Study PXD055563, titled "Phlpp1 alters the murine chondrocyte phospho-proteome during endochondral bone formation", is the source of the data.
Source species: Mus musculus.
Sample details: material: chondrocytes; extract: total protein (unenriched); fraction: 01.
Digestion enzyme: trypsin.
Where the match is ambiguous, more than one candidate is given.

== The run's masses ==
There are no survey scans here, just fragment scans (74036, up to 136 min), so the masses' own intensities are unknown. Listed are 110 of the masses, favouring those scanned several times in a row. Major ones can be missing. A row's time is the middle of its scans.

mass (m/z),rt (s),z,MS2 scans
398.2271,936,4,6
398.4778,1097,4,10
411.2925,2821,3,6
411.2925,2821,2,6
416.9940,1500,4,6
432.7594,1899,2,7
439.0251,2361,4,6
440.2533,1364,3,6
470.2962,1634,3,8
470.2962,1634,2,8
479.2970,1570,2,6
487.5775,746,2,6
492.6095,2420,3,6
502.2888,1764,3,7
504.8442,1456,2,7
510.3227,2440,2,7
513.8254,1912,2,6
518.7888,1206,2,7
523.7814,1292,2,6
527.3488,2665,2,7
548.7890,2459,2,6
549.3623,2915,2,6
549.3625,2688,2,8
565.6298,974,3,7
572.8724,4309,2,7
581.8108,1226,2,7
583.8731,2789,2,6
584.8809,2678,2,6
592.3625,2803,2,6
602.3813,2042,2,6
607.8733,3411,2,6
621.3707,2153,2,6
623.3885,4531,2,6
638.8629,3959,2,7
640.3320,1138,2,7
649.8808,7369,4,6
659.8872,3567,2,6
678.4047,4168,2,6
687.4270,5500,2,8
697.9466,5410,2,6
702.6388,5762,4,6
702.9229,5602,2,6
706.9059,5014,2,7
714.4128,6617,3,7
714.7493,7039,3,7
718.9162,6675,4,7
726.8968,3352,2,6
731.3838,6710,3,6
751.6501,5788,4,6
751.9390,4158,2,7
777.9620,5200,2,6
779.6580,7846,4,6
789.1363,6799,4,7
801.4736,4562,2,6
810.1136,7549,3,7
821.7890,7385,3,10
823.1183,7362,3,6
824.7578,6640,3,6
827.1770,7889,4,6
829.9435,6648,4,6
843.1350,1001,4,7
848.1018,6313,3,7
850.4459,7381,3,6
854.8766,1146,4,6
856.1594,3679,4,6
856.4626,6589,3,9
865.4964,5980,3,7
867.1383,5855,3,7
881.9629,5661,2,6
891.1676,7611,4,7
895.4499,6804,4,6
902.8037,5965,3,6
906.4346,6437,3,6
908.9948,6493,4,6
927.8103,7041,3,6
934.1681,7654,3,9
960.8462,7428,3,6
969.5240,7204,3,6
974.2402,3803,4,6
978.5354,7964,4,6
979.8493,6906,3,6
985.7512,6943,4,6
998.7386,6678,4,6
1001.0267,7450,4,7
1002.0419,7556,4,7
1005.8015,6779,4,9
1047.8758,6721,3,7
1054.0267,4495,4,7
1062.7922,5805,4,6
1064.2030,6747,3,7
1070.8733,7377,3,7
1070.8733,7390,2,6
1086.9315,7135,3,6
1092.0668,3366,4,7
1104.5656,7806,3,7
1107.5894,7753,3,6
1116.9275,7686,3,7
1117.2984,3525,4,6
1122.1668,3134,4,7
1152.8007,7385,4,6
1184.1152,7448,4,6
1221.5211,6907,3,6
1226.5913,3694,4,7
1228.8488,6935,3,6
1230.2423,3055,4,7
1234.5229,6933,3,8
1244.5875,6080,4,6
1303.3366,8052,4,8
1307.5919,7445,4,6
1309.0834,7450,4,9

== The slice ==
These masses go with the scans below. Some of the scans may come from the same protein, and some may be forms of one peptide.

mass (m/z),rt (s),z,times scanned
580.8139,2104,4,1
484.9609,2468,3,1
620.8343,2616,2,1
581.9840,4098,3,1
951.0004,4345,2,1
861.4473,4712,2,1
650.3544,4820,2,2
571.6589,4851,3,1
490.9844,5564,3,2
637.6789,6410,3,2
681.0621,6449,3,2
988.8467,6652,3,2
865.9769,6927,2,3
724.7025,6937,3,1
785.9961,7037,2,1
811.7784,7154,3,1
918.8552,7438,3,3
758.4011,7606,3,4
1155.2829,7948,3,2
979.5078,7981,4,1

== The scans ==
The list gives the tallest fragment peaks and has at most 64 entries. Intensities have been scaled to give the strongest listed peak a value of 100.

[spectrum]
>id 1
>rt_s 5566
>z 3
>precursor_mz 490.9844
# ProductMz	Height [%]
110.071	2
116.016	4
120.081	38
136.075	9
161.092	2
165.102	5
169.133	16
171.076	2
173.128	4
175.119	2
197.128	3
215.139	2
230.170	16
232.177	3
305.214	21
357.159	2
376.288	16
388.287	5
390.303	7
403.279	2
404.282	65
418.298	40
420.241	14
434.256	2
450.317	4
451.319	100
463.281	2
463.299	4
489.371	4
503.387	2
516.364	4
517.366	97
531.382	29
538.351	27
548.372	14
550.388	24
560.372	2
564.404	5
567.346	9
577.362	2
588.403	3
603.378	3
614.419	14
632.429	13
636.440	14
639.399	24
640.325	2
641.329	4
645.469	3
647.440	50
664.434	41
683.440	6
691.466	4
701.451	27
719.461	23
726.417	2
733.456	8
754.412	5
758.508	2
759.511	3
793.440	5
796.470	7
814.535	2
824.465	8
Labelled peaks:
tag ion	305.21
a1	390.30
b1	418.30
y1	451.32
a2	503.39
b2	531.38
y2	538.35
b3-H2O	614.42
b3	632.43
y3	639.40
a4	691.47
b4-H2O	701.45
b4	719.46
b5-H2O	814.54
Candidates: {"[+304.2071]-LLTSITSK[+304.2071]": 0.99}
Protein: Anillin (Anln, Q8K298)

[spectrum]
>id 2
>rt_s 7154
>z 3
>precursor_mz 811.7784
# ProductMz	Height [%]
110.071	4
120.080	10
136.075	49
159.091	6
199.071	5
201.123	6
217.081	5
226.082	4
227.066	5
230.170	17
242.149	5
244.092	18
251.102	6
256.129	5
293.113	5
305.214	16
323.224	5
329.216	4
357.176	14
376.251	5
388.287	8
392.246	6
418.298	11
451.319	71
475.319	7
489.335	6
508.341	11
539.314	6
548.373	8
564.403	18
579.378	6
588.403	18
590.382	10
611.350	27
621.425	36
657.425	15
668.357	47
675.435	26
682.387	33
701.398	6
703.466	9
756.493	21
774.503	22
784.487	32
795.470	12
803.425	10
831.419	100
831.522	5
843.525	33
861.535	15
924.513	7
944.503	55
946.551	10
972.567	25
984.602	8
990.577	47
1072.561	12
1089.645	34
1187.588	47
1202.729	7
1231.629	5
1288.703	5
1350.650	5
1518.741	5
Labelled peaks:
imm(F)	120.08
imm(Y)	136.08
int. SI	201.12
int. IQ	242.15
int. QD	244.09
int. EY	293.11
tag ion	305.21
int. IQD	357.18
b1	392.25
y1	451.32
b2	539.31
y2	564.40
y3	621.43
b3	668.36
y4	784.49
a4	803.43
b4	831.42
b5	944.50
y6	984.60
b6	1072.56
b7	1187.59
b8	1350.65
b10-H2O	1518.74
Candidates: {"[+304.2071]-SFEYIQDYVSIYGLK[+304.2071]": 0.99}
Protein: WASH complex subunit 5 (Washc5, Q8C2E7)
Another precursor seems to contribute: [+304.2071]-IGLSVSEVISGYEIAC[+57.0215]K[+304.2071] (3+), giving b2 475.32, b3 588.40, y2 611.35, b4 675.44, y3 682.39, b5 774.50, y4 795.47, b6 861.54, y5 924.51, b7 990.58, b8 1089.65, b9 1202.73, y8 1231.63

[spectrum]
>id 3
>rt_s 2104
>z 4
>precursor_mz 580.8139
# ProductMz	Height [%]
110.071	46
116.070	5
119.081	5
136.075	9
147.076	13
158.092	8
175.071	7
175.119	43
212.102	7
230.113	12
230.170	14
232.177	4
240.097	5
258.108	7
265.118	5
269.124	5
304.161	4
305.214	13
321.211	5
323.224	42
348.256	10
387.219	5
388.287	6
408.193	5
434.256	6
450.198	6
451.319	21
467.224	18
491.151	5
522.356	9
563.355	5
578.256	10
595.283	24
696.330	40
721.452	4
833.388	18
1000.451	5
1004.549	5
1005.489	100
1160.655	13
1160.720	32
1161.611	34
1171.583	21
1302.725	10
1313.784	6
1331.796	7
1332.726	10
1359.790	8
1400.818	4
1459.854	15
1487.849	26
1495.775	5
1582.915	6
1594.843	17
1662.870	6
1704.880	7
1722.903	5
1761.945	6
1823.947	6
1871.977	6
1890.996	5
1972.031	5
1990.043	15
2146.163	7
Labelled peaks:
imm(H)	110.07
imm(Y)	136.08
y1-NH3	158.09
y1	175.12
y2	304.16
tag ion	305.21
y6-H2O(2+)	408.19
y3-NH3	450.20
y3	467.22
y4-NH3	578.26
y4	595.28
y5	696.33
y6	833.39
y9	1171.58
a10	1331.80
b10	1359.79
a11	1459.85
b11	1487.85
y12-H2O	1495.78
y13-H2O	1594.84
y14-H2O	1722.90
y15-H2O	1823.95
Candidates: {"[+304.2071]-SSTQVSVRPLQHTQYER": 0.99}
Protein: Dolichyl-diphosphooligosaccharide--protein glycosyltransferase 48 kDa subunit (Ddost, O54734)

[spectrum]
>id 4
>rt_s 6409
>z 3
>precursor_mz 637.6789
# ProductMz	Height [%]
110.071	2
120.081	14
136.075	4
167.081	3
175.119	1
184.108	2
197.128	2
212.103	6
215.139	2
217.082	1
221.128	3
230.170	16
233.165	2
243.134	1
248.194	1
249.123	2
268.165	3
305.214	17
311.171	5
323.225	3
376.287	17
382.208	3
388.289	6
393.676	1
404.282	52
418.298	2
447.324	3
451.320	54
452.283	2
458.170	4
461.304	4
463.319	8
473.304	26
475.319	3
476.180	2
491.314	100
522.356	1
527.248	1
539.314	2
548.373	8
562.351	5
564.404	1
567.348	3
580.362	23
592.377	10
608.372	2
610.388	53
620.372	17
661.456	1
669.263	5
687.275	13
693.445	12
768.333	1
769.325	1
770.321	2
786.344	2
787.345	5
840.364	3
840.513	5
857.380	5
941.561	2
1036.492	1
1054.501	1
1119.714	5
Labelled peaks:
imm(F)	120.08
tag ion	305.21
int. PNV	311.17
int. PNVA	382.21
y1	451.32
b4-H2O	458.17
b4	476.18
y2-H2O	562.35
y2	580.36
b6-H2O	669.26
b6	687.28
y3	693.45
b7-H2O	768.33
b7	786.34
y4	840.51
b8	857.38
y5	941.56
Candidates: {"QMTDPNVALTFLEK[+304.2071]": 0.99}
Protein: 26S proteasome non-ATPase regulatory subunit 13 (Psmd13, Q9WVJ2)

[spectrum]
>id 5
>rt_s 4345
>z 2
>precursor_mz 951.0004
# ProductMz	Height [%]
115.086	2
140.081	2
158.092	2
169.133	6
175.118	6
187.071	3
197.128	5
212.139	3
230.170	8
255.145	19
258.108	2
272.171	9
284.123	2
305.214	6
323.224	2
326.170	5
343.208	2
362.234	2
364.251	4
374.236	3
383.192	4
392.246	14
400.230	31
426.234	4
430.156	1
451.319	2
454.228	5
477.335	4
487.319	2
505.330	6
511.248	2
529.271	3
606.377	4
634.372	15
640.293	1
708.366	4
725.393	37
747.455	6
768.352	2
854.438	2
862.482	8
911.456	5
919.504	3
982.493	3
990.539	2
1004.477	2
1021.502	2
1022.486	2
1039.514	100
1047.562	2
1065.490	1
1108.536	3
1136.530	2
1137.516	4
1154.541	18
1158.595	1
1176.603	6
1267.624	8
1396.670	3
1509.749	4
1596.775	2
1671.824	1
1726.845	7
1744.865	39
Labelled peaks:
y1-NH3	158.09
int. PV-CO	169.13
y1	175.12
int. GE	187.07
int. PV	197.13
y2-NH3	255.15
int. AGE	258.11
y2	272.17
int. GEP	284.12
tag ion	305.21
int. EPV	326.17
y3	343.21
a1	364.25
int. GEPV	383.19
b1	392.25
y4	400.23
int. PVEGA	454.23
a2	477.34
b2-H2O	487.32
b2	505.33
y5	529.27
a3	606.38
b3	634.37
y7-NH3	708.37
y7	725.39
b4	747.46
y8	854.44
b5	862.48
y9	911.46
b6	919.50
y10	982.49
b7	990.54
y11-H2O	1021.50
y11-NH3	1022.49
y11	1039.51
b8	1047.56
y12-H2O	1136.53
y12-NH3	1137.52
y12	1154.54
b9-H2O	1158.60
b9	1176.60
y13	1267.62
y14	1396.67
y15	1509.75
Candidates: {"[+304.2071]-SLELN[+0.9840]GAGEPVEGAPR": 0.99}
Protein: Striatin-4 (Strn4, P58404)

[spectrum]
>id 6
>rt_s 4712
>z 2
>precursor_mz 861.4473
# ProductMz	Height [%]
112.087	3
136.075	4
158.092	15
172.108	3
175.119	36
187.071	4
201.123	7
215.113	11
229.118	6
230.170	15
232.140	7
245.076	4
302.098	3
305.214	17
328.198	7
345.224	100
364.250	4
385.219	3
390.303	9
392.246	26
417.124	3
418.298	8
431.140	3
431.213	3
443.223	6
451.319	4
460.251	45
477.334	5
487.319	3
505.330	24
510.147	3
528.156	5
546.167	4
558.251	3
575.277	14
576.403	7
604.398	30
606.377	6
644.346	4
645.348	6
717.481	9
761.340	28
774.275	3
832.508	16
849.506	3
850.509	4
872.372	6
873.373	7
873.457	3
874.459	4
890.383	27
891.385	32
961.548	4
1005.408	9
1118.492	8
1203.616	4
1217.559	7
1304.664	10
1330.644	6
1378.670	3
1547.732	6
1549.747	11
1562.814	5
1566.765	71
Labelled peaks:
imm(R-NH3)	112.09
y1-NH3	158.09
y1	175.12
int. EG	187.07
int. ID-CO	201.12
y2-NH3	215.11
int. ID	229.12
y2	232.14
int. DE	245.08
int. DEG	302.10
tag ion	305.21
y3-NH3	328.20
y3	345.22
a1	364.25
b1	392.25
int. GEDD	417.12
int. DEGE	431.14
y4-NH3	443.22
y4	460.25
a2	477.33
b2-H2O	487.32
b2	505.33
y5-NH3	558.25
y5	575.28
a3	576.40
b3	604.40
b4	717.48
y7	761.34
b5	832.51
y8-H2O	872.37
y8	890.38
b6	961.55
y9	1005.41
y10	1118.49
y11	1217.56
y12	1330.64
Candidates: {"[+304.2071]-SLVIDEGEDDLGR": 0.99}
Protein: Copper chaperone for superoxide dismutase (Ccs, Q9WU84)

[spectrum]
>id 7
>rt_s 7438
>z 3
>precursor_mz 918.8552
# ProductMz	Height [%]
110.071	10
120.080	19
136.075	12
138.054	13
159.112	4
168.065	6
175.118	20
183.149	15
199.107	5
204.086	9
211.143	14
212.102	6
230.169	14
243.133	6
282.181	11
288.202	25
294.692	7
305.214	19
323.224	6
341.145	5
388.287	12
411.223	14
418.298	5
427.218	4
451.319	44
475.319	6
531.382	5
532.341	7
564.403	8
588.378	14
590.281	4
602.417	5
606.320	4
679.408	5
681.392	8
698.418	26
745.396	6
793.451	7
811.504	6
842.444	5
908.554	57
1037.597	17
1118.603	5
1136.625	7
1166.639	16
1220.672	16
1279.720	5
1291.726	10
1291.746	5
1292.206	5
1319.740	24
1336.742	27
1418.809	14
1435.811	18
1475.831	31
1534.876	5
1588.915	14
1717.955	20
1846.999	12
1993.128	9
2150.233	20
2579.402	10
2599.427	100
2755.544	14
Labelled peaks:
imm(F)	120.08
y1	175.12
int. PL-CO	183.15
int. PL	211.14
int. LE	243.13
int. PLA	282.18
y2	288.20
tag ion	305.21
int. PLAE	411.22
b2	606.32
y6-NH3	681.39
y6	698.42
b3-NH3	745.40
y7	811.50
b4-NH3	842.44
y8	908.55
y9	1037.60
y10	1166.64
b7	1220.67
y11	1279.72
a8	1291.75
b8	1319.74
y12	1336.74
b9	1418.81
y13	1435.81
b10	1475.83
y14	1534.88
b11	1588.92
b12	1717.96
b13	1847.00
y18	1993.13
Candidates: {"[+304.2071]-WDRPLFTVVGLEEPLPLAEIR": 0.99}
Protein: Protein KTI12 homolog (Kti12, Q9D1R2)

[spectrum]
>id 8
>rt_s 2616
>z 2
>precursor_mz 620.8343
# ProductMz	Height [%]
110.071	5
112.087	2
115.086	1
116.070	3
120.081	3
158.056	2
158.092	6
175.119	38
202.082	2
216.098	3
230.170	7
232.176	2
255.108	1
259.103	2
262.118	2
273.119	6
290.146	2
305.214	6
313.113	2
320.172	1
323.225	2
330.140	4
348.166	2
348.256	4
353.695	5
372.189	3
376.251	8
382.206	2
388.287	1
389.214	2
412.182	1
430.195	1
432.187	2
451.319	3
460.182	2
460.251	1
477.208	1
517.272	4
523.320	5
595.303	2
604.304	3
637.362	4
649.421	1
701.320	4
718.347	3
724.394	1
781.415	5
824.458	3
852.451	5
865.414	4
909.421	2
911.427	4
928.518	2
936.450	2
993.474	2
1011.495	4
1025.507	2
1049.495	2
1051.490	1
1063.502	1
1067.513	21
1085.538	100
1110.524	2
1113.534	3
Labelled peaks:
imm(R-NH3)	112.09
imm(F)	120.08
y1-NH3	158.09
y1	175.12
int. SGA	216.10
int. NSG	259.10
y2-NH3	273.12
y2	290.15
tag ion	305.21
int. NSGA	330.14
a1	348.26
y3-NH3	372.19
b1	376.25
y3	389.21
y4	460.25
y5	517.27
b2	523.32
y6	604.30
b3	637.36
y7-NH3	701.32
y7	718.35
b4	724.39
b5	781.42
a6	824.46
b6	852.45
y8	865.41
Candidates: {"[+304.2071]-AFNSGAVDR": 0.99}
Protein: 26S proteasome non-ATPase regulatory subunit 13 (Psmd13, Q9WVJ2)

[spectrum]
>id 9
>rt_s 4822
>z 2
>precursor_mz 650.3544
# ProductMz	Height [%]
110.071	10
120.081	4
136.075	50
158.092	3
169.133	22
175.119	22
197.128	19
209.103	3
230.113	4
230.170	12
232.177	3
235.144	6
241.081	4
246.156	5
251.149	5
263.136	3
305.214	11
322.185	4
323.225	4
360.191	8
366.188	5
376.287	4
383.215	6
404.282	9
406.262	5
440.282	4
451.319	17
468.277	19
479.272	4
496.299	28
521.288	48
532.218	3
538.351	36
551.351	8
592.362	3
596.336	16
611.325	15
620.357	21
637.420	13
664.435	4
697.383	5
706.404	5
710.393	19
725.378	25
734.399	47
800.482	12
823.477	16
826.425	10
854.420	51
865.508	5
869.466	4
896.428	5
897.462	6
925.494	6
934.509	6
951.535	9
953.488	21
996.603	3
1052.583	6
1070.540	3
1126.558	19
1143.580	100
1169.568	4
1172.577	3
Labelled peaks:
imm(F)	120.08
y1-NH3	158.09
y1	175.12
tag ion	305.21
a1	376.29
b1	404.28
y4-NH3	532.22
b2	551.35
b3	664.44
b5	865.51
y7	896.43
Candidates: {"[+304.2071]-VFLSNMER": 0.90}
Protein: Inositol monophosphatase 2 (Impa2, Q91UZ5)
Another precursor seems to contribute: [+304.2071]-YQEEVPVYVSK[+304.2071] (3+), giving y1 451.32, y2 538.35, b2 596.34, y3 637.42, b3 725.38, y4 800.48, b4 854.42, b5 953.49, y6 996.60

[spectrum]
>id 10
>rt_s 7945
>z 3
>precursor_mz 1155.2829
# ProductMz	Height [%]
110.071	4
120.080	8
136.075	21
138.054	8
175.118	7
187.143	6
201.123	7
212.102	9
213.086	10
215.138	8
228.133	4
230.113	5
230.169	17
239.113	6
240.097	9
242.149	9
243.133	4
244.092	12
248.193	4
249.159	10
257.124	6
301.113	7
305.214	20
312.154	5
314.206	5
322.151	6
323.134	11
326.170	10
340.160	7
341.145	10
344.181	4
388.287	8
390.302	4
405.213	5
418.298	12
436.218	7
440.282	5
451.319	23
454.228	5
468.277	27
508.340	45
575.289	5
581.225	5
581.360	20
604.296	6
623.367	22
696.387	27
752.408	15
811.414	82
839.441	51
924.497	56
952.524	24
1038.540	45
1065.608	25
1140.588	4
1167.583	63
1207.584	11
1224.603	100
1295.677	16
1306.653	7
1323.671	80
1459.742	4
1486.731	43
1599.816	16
Labelled peaks:
imm(Y)	136.08
int. TL-CO	187.14
int. TV	201.12
int. QT-H2O	212.10
int. TL	215.14
int. LN	228.13
int. QT	230.11
int. IQ	242.15
int. LE	243.13
int. NE	244.09
int. QQ	257.12
int. NEG	301.11
tag ion	305.21
int. TVL	314.21
int. TLE-H2O	326.17
int. TLE	344.18
int. YIQ	405.21
a1	440.28
y1	451.32
b1	468.28
y2	508.34
b2	581.36
y3	623.37
b3	696.39
y4	752.41
b4	811.41
y5	839.44
b5	924.50
y6	952.52
b6	1038.54
y7	1065.61
b7	1167.58
b8-NH3	1207.58
b8	1224.60
a9	1295.68
b9-NH3	1306.65
b9	1323.67
b10	1486.73
b11	1599.82
Candidates: {"[+304.2071]-YLDDLNEGVYIQQTLETVLLSEDGK[+304.2071]": 0.99}
Protein: WASH complex subunit 5 (Washc5, Q8C2E7)

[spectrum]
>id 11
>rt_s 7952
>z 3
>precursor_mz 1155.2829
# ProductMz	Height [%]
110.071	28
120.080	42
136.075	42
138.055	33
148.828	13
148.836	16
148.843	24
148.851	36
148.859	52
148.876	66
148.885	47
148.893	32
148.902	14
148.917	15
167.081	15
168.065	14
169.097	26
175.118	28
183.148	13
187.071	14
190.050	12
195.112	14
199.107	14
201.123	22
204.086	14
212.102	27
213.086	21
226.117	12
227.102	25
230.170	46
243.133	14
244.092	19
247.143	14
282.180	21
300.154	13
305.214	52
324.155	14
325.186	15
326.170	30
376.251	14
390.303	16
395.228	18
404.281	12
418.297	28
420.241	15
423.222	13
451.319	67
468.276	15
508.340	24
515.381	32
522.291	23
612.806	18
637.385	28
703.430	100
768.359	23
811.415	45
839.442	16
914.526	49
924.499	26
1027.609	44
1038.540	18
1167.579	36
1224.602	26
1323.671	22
Same precursor as scan 10 and at about the same time. Recurring here: that scan's b5, b6, b7, b8, b9, y1, y2 and y5.
Labelled peaks:
imm(Y)	136.08
tag ion	305.21
y1	451.32
b1	468.28
y2	508.34
b4	811.42
y5	839.44
b5	924.50
b6	1038.54
b7	1167.58
b8	1224.60
b9	1323.67
Candidates: {"[+304.2071]-YLDDLNEGVYIQQTLETVLLSEDGK[+304.2071]": 0.90}
Protein: WASH complex subunit 5 (Washc5, Q8C2E7)

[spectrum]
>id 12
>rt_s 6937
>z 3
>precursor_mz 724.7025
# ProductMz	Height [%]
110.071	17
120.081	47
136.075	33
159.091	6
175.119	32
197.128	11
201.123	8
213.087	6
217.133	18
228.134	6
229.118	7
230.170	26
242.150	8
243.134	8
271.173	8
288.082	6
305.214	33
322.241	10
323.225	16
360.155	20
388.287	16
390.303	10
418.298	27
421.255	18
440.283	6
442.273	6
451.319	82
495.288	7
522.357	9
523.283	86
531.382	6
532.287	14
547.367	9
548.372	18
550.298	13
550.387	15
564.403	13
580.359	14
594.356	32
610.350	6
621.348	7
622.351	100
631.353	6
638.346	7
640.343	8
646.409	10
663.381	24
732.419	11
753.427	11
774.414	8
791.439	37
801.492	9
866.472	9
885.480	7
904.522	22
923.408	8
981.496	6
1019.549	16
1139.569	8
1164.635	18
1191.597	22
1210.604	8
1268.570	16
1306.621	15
Labelled peaks:
imm(F)	120.08
imm(W)	159.09
y1	175.12
int. VP	197.13
int. DI-CO	201.12
int. DI	229.12
int. IQ	242.15
int. LE	243.13
int. DGD	288.08
tag ion	305.21
int. PFD	360.16
y3	421.26
a1	495.29
b1	523.28
y4-H2O	532.29
y4	550.30
a2	594.36
b2	622.35
y5	663.38
y6-NH3	774.41
y6	791.44
b4	866.47
y7	904.52
b5	981.50
y8	1019.55
y10	1191.60
b8	1268.57
y11	1306.62
Candidates: {"[+304.2071]-W[+31.9898]VPFDGDDIQLEFVR": 0.90}
Protein: Dolichyl-diphosphooligosaccharide--protein glycosyltransferase 48 kDa subunit (Ddost, O54734)

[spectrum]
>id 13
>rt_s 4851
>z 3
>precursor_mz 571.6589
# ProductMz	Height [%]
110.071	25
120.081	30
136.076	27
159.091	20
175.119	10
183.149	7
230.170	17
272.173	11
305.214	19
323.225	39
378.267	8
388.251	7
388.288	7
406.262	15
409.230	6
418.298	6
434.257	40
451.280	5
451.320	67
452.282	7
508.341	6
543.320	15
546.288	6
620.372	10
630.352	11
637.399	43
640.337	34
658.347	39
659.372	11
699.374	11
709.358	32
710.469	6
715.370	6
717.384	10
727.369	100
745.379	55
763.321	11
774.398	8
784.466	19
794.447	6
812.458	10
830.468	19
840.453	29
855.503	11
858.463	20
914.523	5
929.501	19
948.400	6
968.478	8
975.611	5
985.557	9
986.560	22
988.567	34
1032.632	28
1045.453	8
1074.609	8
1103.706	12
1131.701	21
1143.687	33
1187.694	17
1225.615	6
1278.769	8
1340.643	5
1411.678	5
Labelled peaks:
imm(H)	110.07
imm(F)	120.08
imm(W)	159.09
tag ion	305.21
a1	406.26
b1	434.26
y1	451.32
a2	543.32
y2-NH3	620.37
a3	630.35
y2	637.40
b3-H2O	640.34
b3	658.35
a4	717.38
b4-H2O	727.37
b4	745.38
y3	784.47
a5	830.47
b5-H2O	840.45
y4	855.50
b5	858.46
b6	929.50
Candidates: {"[+304.2071]-EHSSLAFWK[+304.2071]": 0.99}
Protein: Beta-2-glycoprotein 1 (Apoh, Q01339)

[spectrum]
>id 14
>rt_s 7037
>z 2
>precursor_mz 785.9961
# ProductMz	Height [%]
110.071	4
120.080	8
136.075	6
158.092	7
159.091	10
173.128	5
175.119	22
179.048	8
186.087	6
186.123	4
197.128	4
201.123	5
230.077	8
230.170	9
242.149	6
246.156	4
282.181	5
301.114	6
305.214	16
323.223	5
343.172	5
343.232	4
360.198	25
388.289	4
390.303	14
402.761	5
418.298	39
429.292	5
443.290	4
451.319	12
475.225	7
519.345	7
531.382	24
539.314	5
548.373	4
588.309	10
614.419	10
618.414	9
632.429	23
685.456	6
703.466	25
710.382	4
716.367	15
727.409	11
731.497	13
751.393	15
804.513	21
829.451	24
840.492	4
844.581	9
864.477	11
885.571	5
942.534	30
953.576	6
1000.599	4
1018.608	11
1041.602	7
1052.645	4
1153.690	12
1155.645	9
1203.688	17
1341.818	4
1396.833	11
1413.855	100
Labelled peaks:
y1-NH3	158.09
y1	175.12
int. PLA	282.18
tag ion	305.21
a1	390.30
b1	418.30
b2	519.35
b3	618.41
y7-NH3	710.38
y7	727.41
b4	731.50
y8	840.49
b5	844.58
y9	953.58
y10	1052.65
y11	1153.69
Candidates: {"[+304.2071]-LTVLLPLAAAER": 0.99}
Protein: Chondroitin sulfate synthase 2 (Chpf, Q6IQX7)
Another precursor seems to contribute: [+304.2071]-ILTATVDNANVLLQIDNAR (3+), giving y2 246.16, y3 360.20, y4 475.23, b2 531.38, y5 588.31, b3 632.43, b4 703.47, y6 716.37, b5 804.51, y7 829.45, y8 942.53, b7 1018.61, y9 1041.60, y10 1155.65, b9 1203.69

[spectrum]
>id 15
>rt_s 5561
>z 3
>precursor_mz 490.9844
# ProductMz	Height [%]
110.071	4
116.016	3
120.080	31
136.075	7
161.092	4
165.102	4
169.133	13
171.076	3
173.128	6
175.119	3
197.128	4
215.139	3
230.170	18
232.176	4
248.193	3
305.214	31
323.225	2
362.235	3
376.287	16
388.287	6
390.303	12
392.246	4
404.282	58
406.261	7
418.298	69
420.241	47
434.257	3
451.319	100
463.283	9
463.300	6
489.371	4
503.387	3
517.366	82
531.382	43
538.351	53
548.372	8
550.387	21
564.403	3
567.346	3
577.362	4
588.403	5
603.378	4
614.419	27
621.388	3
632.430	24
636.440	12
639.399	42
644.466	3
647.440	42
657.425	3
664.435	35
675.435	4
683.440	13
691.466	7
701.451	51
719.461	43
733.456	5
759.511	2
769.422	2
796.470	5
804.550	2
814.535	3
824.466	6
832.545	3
The same precursor as scan 1 and at about the same time. Shared peaks include scan 1's b1, b2, b3, b4, y1, y2 and y3.
Labelled peaks:
int. LT-H2O	197.13
int. LT	215.14
tag ion	305.21
a1	390.30
b1	418.30
y1	451.32
a2	503.39
b2	531.38
y2	538.35
b3-H2O	614.42
y3-H2O	621.39
b3	632.43
y3	639.40
a4	691.47
b4-H2O	701.45
b4	719.46
a5	804.55
b5-H2O	814.54
b5	832.55
Candidates: {"[+304.2071]-LLTSITSK[+304.2071]": 0.99}
Protein: Anillin (Anln, Q8K298)

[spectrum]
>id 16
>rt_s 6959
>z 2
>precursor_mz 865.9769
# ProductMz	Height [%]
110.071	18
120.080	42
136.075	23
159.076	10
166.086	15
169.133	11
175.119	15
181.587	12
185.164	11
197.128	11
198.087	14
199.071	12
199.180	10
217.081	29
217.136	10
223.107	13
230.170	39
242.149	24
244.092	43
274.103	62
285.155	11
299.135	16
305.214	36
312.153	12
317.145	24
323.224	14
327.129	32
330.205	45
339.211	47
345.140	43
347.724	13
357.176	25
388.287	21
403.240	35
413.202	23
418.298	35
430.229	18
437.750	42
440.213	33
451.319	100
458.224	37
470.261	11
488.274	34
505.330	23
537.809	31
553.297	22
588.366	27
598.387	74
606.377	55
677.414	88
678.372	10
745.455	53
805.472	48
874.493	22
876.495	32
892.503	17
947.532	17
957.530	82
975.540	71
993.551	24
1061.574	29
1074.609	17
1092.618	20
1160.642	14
Labelled peaks:
imm(F)	120.08
y1	166.09
y2	223.11
int. QST-H2O	299.14
tag ion	305.21
int. QST	317.15
b1	418.30
b2	505.33
b3-H2O	588.37
b3	606.38
b4	677.41
b5	805.47
b6-H2O	874.49
b6	892.50
b7-H2O	975.54
b7	993.55
b8-H2O	1074.61
b8	1092.62
Candidates: {"[+304.2071]-LSTAQSTVLMATGF": 0.90}
Protein: Mitochondrial pyruvate carrier 2 (Mpc2, Q9D023)

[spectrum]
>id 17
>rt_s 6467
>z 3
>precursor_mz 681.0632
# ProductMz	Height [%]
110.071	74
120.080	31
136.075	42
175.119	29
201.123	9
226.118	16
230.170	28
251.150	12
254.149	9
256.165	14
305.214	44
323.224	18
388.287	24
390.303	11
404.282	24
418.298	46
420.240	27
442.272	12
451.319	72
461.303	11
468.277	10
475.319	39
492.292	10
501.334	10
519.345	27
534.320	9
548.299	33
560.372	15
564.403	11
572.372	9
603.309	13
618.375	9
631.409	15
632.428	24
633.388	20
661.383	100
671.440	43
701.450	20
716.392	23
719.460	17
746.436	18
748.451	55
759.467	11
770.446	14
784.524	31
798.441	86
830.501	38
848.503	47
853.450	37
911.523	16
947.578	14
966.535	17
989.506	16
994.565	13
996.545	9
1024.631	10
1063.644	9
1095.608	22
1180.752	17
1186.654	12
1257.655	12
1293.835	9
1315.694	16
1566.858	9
Labelled peaks:
imm(H)	110.07
imm(Y)	136.08
y1	175.12
tag ion	305.21
b1	404.28
b2	475.32
int. QLHL	492.29
b3	572.37
y5	603.31
b4	671.44
y6	716.39
b5	784.52
y7	853.45
b6	947.58
y8	966.54
y10	1257.66
y13	1566.86
Candidates: {"[+304.2071]-VAPVLYQLHLEALDR": 0.99}
Protein: Extracellular serine/threonine protein kinase FAM20C (Fam20c, Q5MJS3)

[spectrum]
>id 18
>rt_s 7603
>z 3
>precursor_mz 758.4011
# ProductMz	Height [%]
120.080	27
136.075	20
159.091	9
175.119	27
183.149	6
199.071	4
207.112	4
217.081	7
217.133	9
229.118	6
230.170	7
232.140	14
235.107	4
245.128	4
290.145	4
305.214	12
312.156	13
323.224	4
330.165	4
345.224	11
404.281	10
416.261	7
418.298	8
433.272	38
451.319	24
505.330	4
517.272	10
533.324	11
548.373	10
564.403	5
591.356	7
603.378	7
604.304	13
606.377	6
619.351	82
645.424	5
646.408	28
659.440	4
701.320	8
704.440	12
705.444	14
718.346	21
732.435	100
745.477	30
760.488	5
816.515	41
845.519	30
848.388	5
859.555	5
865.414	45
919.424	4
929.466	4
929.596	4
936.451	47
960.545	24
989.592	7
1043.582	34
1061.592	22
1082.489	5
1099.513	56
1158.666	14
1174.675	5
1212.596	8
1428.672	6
Against scan 8, this peptide measures about 1032.53 Da heavier. The peaks in common include scan 8's y1, y2, y5, y6, y7 and y8.
Labelled peaks:
imm(F)	120.08
imm(Y)	136.08
imm(W)	159.09
y1	175.12
int. DT-H2O	199.07
int. YA-CO	207.11
int. DT	217.08
int. ID	229.12
int. YA	235.11
y2	290.15
tag ion	305.21
int. IDT-H2O	312.16
int. IDT	330.17
b1	433.27
y5	517.27
a2	591.36
y6	604.30
b2	619.35
y7-NH3	701.32
a3	704.44
y7	718.35
b3	732.44
b4	845.52
y8-NH3	848.39
y8	865.41
y9-NH3	919.42
y9	936.45
b5	960.55
b6-H2O	1043.58
b6	1061.59
y10-NH3	1082.49
y10	1099.51
b7	1174.68
y11	1212.60
y13	1428.67
Candidates: {"[+304.2071]-QWLIDTLYAFNSGAVDR": 0.99}
Protein: 26S proteasome non-ATPase regulatory subunit 13 (Psmd13, Q9WVJ2)

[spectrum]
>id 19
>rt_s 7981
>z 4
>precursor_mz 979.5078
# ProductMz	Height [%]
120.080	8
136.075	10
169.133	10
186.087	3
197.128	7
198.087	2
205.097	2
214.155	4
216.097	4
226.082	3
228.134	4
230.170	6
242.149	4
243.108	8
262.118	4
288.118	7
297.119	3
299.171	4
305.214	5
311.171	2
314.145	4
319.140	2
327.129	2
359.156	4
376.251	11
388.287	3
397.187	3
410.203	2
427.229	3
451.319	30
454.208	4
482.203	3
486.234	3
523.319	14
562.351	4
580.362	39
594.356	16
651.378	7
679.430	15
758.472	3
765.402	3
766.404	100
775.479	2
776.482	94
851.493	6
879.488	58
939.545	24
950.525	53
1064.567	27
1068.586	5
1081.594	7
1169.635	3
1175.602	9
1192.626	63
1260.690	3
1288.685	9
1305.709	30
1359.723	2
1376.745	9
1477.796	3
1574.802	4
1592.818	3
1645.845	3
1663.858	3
Labelled peaks:
imm(F)	120.08
imm(Y)	136.08
int. PV-CO	169.13
int. AN	186.09
int. PV	197.13
int. NT-H2O	198.09
int. FG	205.10
int. QL-CO	214.16
int. NT	216.10
int. VQ	228.13
int. QL	242.15
int. NQ	243.11
int. FN	262.12
int. ATD	288.12
int. IAN	299.17
tag ion	305.21
int. ANQ	314.15
int. GFN	319.14
int. ATDA	359.16
b1	376.25
int. IANQ	427.23
y1	451.32
int. YGFN	482.20
b2	523.32
y2-H2O	562.35
y2	580.36
b3	594.36
b4	651.38
y3	679.43
y4-H2O	758.47
b5	766.40
y4	776.48
a6	851.49
b6	879.49
y5	939.55
b7	950.53
b8	1064.57
y6	1068.59
y7	1169.64
b9-NH3	1175.60
b9	1192.63
b10-NH3	1288.69
b10	1305.71
b11-NH3	1359.72
b11	1376.75
b12	1477.80
b13-H2O	1574.80
b13	1592.82
b14-H2O	1645.85
b14	1663.86
Candidates: {"[+304.2071]-AFAGDIANQLATDAVQIFGGYGFNTEYPVEK[+304.2071]": 0.99}
Protein: Medium-chain specific acyl-CoA dehydrogenase, mitochondrial (Acadm, P45952)

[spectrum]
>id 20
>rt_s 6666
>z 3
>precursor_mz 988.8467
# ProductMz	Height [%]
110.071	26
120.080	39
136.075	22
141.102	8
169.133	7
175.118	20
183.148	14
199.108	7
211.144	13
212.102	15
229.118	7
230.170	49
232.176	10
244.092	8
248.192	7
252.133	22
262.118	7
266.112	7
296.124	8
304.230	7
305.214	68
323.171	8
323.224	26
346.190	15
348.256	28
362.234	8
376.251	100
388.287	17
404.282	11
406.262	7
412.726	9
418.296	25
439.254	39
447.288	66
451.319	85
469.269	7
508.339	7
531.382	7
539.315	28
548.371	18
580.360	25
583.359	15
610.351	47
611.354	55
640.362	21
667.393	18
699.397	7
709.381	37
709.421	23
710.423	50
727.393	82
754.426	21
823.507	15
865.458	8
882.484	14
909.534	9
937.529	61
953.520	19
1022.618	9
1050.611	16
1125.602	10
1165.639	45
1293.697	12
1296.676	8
Labelled peaks:
imm(F)	120.08
imm(Y)	136.08
int. PL-CO	183.15
int. PL	211.14
int. NP	212.10
int. ID	229.12
int. FN	262.12
tag ion	305.21
a1	348.26
b1	376.25
int. PLID	439.25
y1	451.32
b2	539.32
y2	580.36
b3	640.36
y3	667.39
a4	699.40
b4-H2O	709.38
b4	727.39
y4	754.43
y5-NH3	865.46
y5	882.48
a6	909.53
b6	937.53
y6	953.52
a7	1022.62
b7	1050.61
y8	1125.60
b8	1165.64
y10	1293.70
b9	1296.68
Candidates: {"[+304.2071]-AYTSPLIDMFNNPATAAQSSEK[+304.2071]": 0.99}
Protein: BAR/IMD domain-containing adapter protein 2-like 1 (Baiap2l1, Q9DBJ3)

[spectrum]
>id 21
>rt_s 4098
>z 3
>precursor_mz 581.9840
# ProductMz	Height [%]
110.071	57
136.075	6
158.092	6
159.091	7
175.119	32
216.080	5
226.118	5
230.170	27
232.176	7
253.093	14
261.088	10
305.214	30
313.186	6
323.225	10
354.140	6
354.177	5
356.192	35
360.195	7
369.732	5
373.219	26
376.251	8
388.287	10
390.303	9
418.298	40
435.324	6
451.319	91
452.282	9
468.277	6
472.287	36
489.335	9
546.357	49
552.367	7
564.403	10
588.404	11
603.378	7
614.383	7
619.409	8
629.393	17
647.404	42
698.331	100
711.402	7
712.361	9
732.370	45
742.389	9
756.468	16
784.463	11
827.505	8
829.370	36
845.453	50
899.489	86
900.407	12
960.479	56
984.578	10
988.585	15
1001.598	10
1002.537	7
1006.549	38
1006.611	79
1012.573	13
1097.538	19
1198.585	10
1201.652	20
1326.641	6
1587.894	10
Labelled peaks:
imm(H)	110.07
y1-NH3	158.09
y1	175.12
int. HD	253.09
int. ME	261.09
tag ion	305.21
int. THD	354.14
y3-NH3	356.19
y3	373.22
a1	390.30
b1	418.30
y4	472.29
b2	546.36
a3	619.41
b3-H2O	629.39
b3	647.40
y6	732.37
a4	756.47
b4	784.46
y7	845.45
b5	899.49
y8	960.48
a6	984.58
b6	1012.57
y9	1097.54
y10	1198.59
y11	1326.64
Candidates: {"[+304.2071]-LQTHDIMEVPTR": 0.99}
Protein: WASH complex subunit 5 (Washc5, Q8C2E7)

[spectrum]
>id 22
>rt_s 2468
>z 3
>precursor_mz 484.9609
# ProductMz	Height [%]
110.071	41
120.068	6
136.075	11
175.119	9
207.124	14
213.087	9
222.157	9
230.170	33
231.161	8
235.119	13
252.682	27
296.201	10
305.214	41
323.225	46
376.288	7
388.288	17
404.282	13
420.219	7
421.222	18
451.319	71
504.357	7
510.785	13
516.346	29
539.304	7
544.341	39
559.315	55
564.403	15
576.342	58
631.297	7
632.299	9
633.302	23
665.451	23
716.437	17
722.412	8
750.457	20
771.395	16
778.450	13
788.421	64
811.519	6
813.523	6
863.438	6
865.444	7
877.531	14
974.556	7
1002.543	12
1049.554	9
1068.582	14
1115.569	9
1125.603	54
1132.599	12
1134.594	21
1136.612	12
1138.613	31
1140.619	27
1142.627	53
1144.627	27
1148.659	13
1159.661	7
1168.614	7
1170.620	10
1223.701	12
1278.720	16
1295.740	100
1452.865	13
Labelled peaks:
b1(2+)	231.16
tag ion	305.21
y1	451.32
b2-NH3	559.32
y2	564.40
b2	576.34
y3	665.45
b4-NH3	771.40
b4	788.42
y5	877.53
y6-H2O	974.56
parent	1452.87
Candidates: {"[+304.2071]-RDPDTLK[+304.2071]": 0.99}
Protein: Inositol monophosphatase 2 (Impa2, Q91UZ5)

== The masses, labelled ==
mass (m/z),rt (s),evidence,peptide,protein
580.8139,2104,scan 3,[+304.2071]-SSTQVSVRPLQHTQYER,Ddost
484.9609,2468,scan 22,[+304.2071]-RDPDTLK[+304.2071],Impa2
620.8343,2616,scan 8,[+304.2071]-AFNSGAVDR,Psmd13
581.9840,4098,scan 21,[+304.2071]-LQTHDIMEVPTR,Washc5
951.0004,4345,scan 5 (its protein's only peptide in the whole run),[+304.2071]-SLELN[+0.9840]GAGEPVEGAPR,Strn4 (rests on one peptide)
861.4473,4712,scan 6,[+304.2071]-SLVIDEGEDDLGR,Ccs
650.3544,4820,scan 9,[+304.2071]-VFLSNMER,Impa2
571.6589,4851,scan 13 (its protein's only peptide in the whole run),[+304.2071]-EHSSLAFWK[+304.2071],Apoh (rests on one peptide)
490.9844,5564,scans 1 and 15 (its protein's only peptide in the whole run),[+304.2071]-LLTSITSK[+304.2071],Anln (rests on one peptide)
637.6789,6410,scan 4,QMTDPNVALTFLEK[+304.2071],Psmd13
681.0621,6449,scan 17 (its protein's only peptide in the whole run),[+304.2071]-VAPVLYQLHLEALDR,Fam20c (rests on one peptide)
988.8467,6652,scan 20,[+304.2071]-AYTSPLIDMFNNPATAAQSSEK[+304.2071],Baiap2l1
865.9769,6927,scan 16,[+304.2071]-LSTAQSTVLMATGF,Mpc2
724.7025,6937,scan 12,[+304.2071]-W[+31.9898]VPFDGDDIQLEFVR,Ddost
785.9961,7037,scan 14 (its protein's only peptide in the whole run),[+304.2071]-LTVLLPLAAAER,Chpf (rests on one peptide)
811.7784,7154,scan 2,[+304.2071]-SFEYIQDYVSIYGLK[+304.2071],Washc5
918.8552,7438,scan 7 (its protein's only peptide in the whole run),[+304.2071]-WDRPLFTVVGLEEPLPLAEIR,Kti12 (rests on one peptide)
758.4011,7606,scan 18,[+304.2071]-QWLIDTLYAFNSGAVDR,Psmd13
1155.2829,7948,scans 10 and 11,[+304.2071]-YLDDLNEGVYIQQTLETVLLSEDGK[+304.2071],Washc5
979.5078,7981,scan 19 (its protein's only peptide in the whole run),[+304.2071]-AFAGDIANQLATDAVQIFGGYGFNTEYPVEK[+304.2071],Acadm (rests on one peptide)

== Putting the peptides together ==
- Scans 2, 10, 11 and 21: 3 peptides of WASH complex subunit 5 (Washc5, Q8C2E7). These scans cover residues 112-136, 644-655 and 754-768 of its 1159 residues.
- Scans 3 and 12: 2 peptides of Dolichyl-diphosphooligosaccharide--protein glycosyltransferase 48 kDa subunit (Ddost, O54734). These scans cover residues 330-344 and 389-405 of its 441 residues.
- Scans 4, 8 and 18: 3 peptides of 26S proteasome non-ATPase regulatory subunit 13 (Psmd13, Q9WVJ2). These scans cover residues 86-99 and 231-247 of its 376 residues.
- Scans 9 and 22: 2 peptides of Inositol monophosphatase 2 (Impa2, Q91UZ5). These scans cover residues 180-194 of its 290 residues.